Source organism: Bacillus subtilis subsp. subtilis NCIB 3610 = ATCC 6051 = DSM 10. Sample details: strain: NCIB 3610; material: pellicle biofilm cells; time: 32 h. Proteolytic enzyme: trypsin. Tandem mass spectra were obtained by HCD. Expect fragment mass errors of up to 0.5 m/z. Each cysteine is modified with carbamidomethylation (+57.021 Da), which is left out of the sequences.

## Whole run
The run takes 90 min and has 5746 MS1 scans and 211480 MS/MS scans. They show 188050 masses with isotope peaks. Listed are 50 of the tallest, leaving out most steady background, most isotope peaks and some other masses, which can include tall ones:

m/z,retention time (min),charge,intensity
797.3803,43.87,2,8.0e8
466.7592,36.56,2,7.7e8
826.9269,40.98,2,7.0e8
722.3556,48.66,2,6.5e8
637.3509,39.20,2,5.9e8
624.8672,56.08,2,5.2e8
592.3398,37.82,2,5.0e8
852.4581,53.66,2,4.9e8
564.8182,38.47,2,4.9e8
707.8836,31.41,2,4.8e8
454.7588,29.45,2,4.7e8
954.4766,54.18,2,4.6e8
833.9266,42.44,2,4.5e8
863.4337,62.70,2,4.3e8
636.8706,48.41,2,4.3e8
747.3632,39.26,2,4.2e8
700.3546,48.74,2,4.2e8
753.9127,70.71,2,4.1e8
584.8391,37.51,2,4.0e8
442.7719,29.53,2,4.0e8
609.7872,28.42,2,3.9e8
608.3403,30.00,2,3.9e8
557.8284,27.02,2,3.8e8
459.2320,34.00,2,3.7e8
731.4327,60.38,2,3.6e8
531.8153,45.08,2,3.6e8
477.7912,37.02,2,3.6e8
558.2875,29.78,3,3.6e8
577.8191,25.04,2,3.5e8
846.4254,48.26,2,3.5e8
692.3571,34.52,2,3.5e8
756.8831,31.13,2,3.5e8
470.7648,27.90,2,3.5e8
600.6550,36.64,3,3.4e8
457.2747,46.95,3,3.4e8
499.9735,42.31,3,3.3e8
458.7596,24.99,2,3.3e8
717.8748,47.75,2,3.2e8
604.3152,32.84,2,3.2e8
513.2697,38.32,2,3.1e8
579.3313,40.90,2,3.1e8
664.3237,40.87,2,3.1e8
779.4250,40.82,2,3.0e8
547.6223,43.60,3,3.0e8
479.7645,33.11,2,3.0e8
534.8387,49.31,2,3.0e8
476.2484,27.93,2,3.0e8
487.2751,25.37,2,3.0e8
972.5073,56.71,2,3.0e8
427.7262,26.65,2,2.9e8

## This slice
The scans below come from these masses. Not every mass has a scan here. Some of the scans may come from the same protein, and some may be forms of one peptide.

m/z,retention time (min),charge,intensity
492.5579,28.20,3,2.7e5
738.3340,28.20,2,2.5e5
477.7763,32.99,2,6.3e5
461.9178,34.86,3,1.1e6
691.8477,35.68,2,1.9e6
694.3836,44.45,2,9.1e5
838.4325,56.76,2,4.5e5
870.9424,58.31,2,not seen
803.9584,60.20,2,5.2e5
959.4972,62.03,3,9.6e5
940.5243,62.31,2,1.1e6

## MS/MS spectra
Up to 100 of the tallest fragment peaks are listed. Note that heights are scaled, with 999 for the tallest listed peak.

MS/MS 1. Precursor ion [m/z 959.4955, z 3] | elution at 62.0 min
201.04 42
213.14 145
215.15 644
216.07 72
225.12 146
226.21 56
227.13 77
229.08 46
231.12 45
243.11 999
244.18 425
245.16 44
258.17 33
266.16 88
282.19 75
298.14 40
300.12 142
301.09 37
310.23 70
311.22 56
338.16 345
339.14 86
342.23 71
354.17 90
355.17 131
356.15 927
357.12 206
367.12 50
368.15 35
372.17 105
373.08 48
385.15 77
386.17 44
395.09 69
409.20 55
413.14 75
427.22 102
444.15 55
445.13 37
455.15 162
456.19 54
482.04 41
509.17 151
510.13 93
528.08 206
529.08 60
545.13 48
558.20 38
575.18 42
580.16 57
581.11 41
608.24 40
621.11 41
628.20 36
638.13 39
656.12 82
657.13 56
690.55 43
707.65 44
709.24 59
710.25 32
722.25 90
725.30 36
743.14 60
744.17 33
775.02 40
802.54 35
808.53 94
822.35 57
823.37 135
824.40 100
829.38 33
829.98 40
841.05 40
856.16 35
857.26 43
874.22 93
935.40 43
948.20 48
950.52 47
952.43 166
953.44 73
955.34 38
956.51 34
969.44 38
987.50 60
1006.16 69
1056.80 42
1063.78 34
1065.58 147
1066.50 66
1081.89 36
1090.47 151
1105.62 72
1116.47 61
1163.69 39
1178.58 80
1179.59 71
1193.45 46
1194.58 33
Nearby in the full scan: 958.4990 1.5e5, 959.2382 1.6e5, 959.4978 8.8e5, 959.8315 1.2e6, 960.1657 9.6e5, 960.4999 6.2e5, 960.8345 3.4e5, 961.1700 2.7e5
What it could be: {"EILVPDSIDQSMIEQLLETNVHQPK": "very high"}
Source protein: UvrABC system protein C (uvrC, P14951)
Peak identities: 215.15 a2, 225.12 b2-H2O, 227.13 y2-NH3, 243.11 b2, 338.16 b3-H2O, 354.17 y3-H2O, 355.17 y3-NH3, 356.15 b3, 357.12 b3 isotope, 372.17 y3, 427.22 a4, 455.15 b4, 456.19 b4 isotope, 509.17 y4, 608.24 y5, 722.25 y6, 823.37 y7, 935.40 y8-NH3, 952.43 y8, 953.44 y8 isotope, 1065.58 y9, 1066.50 y9 isotope, 1105.62 y19^2, 1178.58 y10

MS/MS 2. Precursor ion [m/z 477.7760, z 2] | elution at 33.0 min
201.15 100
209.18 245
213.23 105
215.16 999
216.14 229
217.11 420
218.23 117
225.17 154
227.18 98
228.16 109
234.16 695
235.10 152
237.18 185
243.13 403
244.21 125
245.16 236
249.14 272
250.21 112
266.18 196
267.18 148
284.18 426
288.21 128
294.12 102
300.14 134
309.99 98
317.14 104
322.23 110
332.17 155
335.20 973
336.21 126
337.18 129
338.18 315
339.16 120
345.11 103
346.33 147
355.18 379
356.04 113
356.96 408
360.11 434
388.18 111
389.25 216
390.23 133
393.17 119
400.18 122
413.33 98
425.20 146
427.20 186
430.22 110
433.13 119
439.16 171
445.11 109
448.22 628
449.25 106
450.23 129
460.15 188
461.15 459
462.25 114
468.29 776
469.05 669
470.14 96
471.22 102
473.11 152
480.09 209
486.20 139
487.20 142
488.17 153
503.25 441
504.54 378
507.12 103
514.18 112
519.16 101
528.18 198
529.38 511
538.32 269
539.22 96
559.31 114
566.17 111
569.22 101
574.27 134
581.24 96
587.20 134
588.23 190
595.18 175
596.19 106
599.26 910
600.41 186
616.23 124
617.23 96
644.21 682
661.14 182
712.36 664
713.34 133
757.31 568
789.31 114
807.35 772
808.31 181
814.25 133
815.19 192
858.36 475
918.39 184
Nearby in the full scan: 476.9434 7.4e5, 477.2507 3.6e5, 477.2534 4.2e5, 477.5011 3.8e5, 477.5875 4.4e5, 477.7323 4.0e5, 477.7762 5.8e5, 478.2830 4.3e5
What it could be: {"ELLMLAHK": "very high"}
Source protein: UvrABC system protein C (uvrC, P14951)
Peak identities: 215.16 a2, 225.17 b2-H2O, 243.13 b2, 266.18 y2-H2O, 284.18 y2, 337.18 y3-H2O, 338.18 b3-H2O or y3-NH3, 355.18 y3, 356.04 y3 isotope, 356.96 y6^2, 468.29 y4, 487.20 b4, 599.26 y5, 712.36 y6, 713.34 y6 isotope

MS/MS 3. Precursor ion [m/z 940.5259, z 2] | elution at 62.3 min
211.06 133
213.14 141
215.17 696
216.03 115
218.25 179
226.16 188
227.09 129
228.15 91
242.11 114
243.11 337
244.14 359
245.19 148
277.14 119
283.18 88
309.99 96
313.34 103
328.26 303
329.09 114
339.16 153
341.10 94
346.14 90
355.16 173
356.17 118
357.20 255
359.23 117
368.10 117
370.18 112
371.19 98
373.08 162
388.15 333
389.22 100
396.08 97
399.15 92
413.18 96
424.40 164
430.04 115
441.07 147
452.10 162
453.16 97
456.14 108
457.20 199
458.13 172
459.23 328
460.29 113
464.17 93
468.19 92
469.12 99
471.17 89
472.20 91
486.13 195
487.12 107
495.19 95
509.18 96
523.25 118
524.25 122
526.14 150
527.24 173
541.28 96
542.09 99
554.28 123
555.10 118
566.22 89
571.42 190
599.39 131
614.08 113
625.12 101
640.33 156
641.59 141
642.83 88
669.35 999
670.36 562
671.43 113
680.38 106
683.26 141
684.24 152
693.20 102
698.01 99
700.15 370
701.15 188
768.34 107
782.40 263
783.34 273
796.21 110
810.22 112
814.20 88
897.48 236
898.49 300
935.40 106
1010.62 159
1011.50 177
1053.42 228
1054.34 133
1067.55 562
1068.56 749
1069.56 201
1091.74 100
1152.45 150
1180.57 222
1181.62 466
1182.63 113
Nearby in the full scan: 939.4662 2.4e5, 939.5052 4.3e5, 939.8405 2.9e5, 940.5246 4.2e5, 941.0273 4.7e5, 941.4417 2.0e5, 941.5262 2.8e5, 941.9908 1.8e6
What it could be: {"DVIENELGLDIPIAGLAK": "very high"}
Source protein: UvrABC system protein C (uvrC, P14951)
Peak identities: 215.17 b2, 328.26 b3, 370.18 y4-H2O, 388.15 y4, 389.22 y4 isotope, 457.20 b4, 459.23 y5, 460.29 y5 isotope, 554.28 y6-H2O or b5-NH3, 669.35 y7, 670.36 y7 isotope, 683.26 b6-NH3, 700.15 b6, 701.15 b6 isotope, 782.40 y8, 796.21 b7-NH3, 897.48 y9, 1010.62 y10, 1067.55 y11, 1180.57 y12

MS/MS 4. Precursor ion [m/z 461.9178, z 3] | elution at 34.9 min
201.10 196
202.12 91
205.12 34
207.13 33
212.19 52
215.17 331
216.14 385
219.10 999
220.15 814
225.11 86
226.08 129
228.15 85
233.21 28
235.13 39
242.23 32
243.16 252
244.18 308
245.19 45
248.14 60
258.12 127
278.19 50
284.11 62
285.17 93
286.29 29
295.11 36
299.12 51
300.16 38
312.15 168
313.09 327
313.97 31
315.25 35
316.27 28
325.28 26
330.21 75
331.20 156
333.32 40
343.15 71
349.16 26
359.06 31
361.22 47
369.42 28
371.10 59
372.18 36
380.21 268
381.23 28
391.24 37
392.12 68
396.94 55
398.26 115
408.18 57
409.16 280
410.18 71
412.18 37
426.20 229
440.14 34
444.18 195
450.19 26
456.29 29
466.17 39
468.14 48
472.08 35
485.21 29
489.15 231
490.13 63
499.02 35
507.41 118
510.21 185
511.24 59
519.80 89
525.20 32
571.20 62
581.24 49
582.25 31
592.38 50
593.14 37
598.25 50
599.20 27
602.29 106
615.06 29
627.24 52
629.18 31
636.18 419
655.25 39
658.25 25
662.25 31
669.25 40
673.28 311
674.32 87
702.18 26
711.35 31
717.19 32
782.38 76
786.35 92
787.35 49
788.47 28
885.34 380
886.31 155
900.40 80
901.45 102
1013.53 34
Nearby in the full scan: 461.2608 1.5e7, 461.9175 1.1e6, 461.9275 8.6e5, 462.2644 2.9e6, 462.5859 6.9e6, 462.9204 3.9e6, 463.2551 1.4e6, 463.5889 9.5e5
What it could be: {"LGEALNIYTPHR": "high"}
Source protein: UvrABC system protein C (uvrC, P14951)
Peak identities: 312.15 y2, 371.10 b4, 409.16 y3, 410.18 y3 isotope, 507.41 y8^2, 510.21 y4, 511.24 y4 isotope, 636.18 y11^2, 673.28 y5, 674.32 y5 isotope, 711.35 b7, 786.35 y6, 787.35 y6 isotope, 900.40 y7, 1013.53 y8

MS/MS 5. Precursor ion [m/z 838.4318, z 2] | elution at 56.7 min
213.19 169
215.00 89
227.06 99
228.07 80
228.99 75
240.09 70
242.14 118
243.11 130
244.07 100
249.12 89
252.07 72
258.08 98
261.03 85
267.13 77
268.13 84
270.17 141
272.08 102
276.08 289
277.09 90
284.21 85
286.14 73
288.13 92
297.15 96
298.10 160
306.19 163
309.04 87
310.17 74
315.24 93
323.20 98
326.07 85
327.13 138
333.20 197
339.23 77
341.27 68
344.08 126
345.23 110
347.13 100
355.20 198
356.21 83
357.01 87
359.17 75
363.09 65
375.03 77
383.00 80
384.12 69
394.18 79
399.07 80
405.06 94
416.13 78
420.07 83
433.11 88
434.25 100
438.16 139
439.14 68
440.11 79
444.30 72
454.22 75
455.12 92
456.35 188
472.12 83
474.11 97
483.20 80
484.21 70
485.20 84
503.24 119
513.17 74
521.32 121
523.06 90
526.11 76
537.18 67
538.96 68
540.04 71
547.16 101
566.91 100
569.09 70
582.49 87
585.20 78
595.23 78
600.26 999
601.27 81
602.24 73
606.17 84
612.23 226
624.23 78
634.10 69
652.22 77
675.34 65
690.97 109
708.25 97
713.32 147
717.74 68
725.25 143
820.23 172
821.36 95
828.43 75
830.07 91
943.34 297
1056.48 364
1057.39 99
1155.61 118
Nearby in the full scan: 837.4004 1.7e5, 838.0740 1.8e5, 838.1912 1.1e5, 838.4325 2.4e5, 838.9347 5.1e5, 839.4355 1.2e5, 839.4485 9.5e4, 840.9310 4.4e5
What it could be: {"SAFQSVLDDIPGIGEK": "very high"}
Source protein: UvrABC system protein C (uvrC, P14951)
Peak identities: 258.08 y2-H2O, 276.08 y2, 288.13 b3-H2O, 306.19 b3, 333.20 y3, 416.13 b4-H2O, 434.25 b4, 485.20 y5-H2O, 503.24 y5, 521.32 b5, 600.26 y6, 601.27 y6 isotope, 713.32 y7, 828.43 y8, 943.34 y9, 1056.48 y10, 1057.39 y10 isotope, 1155.61 y11

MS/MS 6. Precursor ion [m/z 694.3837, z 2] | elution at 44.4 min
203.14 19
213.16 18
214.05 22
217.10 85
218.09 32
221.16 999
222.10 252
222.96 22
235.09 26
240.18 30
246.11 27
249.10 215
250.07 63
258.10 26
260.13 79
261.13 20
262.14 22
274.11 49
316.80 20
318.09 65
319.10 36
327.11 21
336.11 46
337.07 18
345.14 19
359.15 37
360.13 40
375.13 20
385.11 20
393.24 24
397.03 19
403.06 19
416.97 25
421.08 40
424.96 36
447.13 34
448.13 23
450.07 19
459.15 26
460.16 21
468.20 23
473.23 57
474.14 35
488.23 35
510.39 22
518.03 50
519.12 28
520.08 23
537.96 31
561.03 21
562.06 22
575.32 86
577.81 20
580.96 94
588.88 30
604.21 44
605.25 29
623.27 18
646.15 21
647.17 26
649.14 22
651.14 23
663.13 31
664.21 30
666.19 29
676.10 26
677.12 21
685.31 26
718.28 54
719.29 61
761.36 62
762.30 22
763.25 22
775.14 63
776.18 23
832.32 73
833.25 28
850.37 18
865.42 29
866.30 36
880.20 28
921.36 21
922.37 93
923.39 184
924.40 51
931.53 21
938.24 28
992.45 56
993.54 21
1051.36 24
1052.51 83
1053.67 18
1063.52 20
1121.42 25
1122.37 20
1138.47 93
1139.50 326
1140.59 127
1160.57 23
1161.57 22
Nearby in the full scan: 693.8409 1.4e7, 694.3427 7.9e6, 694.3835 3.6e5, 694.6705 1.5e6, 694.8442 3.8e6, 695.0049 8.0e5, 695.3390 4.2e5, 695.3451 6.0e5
What it could be: {"AGVPAAAAQLLYDK": "high"}
Source protein: UvrABC system protein C (uvrC, P14951)
Peak identities: 262.14 y2, 580.96 y11^2, 719.29 b9-H2O, 992.45 y9, 993.54 y9 isotope, 1160.57 y11

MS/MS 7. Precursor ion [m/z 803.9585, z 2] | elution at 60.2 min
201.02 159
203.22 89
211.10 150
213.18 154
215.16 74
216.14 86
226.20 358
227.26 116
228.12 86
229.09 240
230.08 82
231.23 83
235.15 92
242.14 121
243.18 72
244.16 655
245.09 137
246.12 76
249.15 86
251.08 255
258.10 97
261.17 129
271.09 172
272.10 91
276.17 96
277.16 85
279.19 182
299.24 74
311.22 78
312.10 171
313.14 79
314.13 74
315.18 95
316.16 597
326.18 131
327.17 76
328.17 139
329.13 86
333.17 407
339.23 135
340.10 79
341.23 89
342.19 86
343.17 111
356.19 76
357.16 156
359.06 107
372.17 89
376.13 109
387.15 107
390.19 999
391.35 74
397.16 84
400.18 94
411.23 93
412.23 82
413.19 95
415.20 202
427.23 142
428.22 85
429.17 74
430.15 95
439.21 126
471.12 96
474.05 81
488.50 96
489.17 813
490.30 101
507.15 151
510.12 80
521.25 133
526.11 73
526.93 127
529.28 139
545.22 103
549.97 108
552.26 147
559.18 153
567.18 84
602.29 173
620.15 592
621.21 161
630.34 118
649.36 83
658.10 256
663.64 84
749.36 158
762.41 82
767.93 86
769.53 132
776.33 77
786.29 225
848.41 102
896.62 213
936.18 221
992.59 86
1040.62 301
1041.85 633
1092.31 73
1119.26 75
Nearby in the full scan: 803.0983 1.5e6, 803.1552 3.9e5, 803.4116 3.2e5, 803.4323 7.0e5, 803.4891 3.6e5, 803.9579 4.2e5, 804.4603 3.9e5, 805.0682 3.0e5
What it could be: {"ENLPLPDLIIIDGGK": "very high"}
Source protein: UvrABC system protein C (uvrC, P14951)
Peak identities: 216.14 a2, 226.20 b2-H2O, 244.16 b2, 261.17 y3, 339.23 b3-H2O, 357.16 b3, 376.13 y4, 489.17 y5, 490.30 y5 isotope, 567.18 b5, 602.29 y6, 1040.62 y10

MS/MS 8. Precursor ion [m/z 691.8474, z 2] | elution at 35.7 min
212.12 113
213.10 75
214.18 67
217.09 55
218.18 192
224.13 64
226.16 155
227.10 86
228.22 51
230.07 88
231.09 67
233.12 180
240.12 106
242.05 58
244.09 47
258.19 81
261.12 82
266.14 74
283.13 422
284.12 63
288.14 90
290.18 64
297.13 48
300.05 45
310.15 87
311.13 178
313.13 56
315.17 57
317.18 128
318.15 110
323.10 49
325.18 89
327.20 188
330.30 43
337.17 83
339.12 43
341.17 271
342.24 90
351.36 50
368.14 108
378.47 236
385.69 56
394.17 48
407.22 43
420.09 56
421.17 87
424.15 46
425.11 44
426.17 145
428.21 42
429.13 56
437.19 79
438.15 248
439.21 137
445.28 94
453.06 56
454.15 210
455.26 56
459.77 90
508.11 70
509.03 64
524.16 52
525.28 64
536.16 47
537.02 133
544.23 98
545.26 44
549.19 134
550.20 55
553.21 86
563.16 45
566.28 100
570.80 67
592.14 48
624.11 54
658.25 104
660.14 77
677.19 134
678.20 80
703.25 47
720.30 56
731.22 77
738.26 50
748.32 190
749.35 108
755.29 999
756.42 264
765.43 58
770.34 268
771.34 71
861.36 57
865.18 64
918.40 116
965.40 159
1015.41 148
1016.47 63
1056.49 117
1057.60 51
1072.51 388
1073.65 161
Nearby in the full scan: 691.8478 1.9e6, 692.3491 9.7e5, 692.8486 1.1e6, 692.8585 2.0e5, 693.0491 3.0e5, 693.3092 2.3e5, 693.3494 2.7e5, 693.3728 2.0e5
What it could be: {"YFGPYPNVQAAR": "very high"}
Source protein: UvrABC system protein C (uvrC, P14951)
Peak identities: 283.13 a2, 311.13 b2, 317.18 y3, 368.14 b3, 378.47 y7^2, 428.21 y4-NH3, 437.19 a4, 445.28 y4, 459.77 y8^2, 537.02 y10^2, 544.23 y5, 545.26 y5 isotope, 658.25 y6, 755.29 y7, 756.42 y7 isotope, 918.40 y8, 1015.41 y9, 1016.47 y9 isotope, 1072.51 y10, 1073.65 y10 isotope

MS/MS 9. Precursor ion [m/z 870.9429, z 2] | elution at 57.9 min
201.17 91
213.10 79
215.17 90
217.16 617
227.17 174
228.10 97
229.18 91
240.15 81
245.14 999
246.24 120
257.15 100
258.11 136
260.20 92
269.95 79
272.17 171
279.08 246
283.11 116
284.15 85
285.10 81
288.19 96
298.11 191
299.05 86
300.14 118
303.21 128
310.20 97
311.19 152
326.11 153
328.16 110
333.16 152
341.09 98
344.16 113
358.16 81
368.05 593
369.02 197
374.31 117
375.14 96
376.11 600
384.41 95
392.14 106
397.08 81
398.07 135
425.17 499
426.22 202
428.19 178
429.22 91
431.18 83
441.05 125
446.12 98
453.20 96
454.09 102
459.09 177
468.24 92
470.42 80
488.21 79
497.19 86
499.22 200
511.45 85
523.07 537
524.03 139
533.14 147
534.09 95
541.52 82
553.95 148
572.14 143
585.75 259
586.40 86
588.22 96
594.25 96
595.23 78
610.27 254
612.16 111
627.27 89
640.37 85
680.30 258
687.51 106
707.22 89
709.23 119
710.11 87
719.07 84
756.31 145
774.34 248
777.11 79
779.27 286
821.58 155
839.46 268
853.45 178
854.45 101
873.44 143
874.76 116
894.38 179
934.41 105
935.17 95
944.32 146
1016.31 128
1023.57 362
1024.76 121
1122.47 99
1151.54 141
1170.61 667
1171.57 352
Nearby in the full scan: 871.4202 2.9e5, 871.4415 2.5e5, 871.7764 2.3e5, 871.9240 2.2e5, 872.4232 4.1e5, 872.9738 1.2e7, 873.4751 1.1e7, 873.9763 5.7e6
What it could be: not identified

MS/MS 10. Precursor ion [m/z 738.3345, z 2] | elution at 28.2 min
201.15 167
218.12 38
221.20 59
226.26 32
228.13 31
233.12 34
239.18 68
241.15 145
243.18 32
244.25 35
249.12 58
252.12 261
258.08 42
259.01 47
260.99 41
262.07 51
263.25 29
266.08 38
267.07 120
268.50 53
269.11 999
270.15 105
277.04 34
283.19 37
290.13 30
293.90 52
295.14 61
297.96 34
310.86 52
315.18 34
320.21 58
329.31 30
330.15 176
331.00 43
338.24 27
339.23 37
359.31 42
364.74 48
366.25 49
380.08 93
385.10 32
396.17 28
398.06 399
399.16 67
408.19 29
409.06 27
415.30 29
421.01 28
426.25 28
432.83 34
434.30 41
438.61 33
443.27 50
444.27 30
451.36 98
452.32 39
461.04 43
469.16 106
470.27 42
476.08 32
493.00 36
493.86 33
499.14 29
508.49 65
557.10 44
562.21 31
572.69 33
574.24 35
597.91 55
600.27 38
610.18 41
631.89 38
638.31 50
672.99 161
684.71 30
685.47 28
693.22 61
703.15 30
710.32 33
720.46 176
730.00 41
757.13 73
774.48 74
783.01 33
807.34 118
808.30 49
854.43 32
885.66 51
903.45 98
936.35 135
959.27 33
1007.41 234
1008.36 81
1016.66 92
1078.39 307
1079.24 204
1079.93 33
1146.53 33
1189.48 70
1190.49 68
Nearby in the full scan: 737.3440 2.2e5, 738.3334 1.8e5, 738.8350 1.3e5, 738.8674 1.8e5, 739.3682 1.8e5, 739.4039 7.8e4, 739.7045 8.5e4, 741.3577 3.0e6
What it could be: {"MHEAAENLEFER": "very high"}
Source protein: UvrABC system protein C (uvrC, P14951)
Peak identities: 241.15 a2, 269.11 b2, 380.08 b3-H2O, 398.06 b3, 399.16 b3 isotope, 451.36 y3, 452.32 y3 isotope, 469.16 b4, 470.27 b4 isotope, 562.21 y4-H2O, 672.99 y11^2, 693.22 y5, 807.34 y6, 808.30 y6 isotope, 936.35 y7, 1007.41 y8, 1078.39 y9, 1079.24 y9 isotope, 1189.48 y10-H2O

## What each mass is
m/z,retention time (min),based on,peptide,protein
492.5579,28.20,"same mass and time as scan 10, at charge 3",MHEAAENLEFER,uvrC
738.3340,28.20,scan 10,MHEAAENLEFER,uvrC
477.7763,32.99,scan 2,ELLMLAHK,uvrC
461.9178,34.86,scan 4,LGEALNIYTPHR,uvrC
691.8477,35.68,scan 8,YFGPYPNVQAAR,uvrC
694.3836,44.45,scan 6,AGVPAAAAQLLYDK,uvrC
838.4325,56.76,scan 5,SAFQSVLDDIPGIGEK,uvrC
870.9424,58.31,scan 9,unassigned,-
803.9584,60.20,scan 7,ENLPLPDLIIIDGGK,uvrC
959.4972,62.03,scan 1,EILVPDSIDQSMIEQLLETNVHQPK,uvrC
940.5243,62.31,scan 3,DVIENELGLDIPIAGLAK,uvrC

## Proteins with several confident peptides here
- Scans 1, 2, 3, 4, 5, 6, 7, 8 and 10: 9 peptides of UvrABC system protein C (uvrC, P14951). These scans cover residues 125-136, 206-217, 305-329, 335-342, 369-380, 442-456, 464-481, 533-548 and 574-587 of its 590 residues.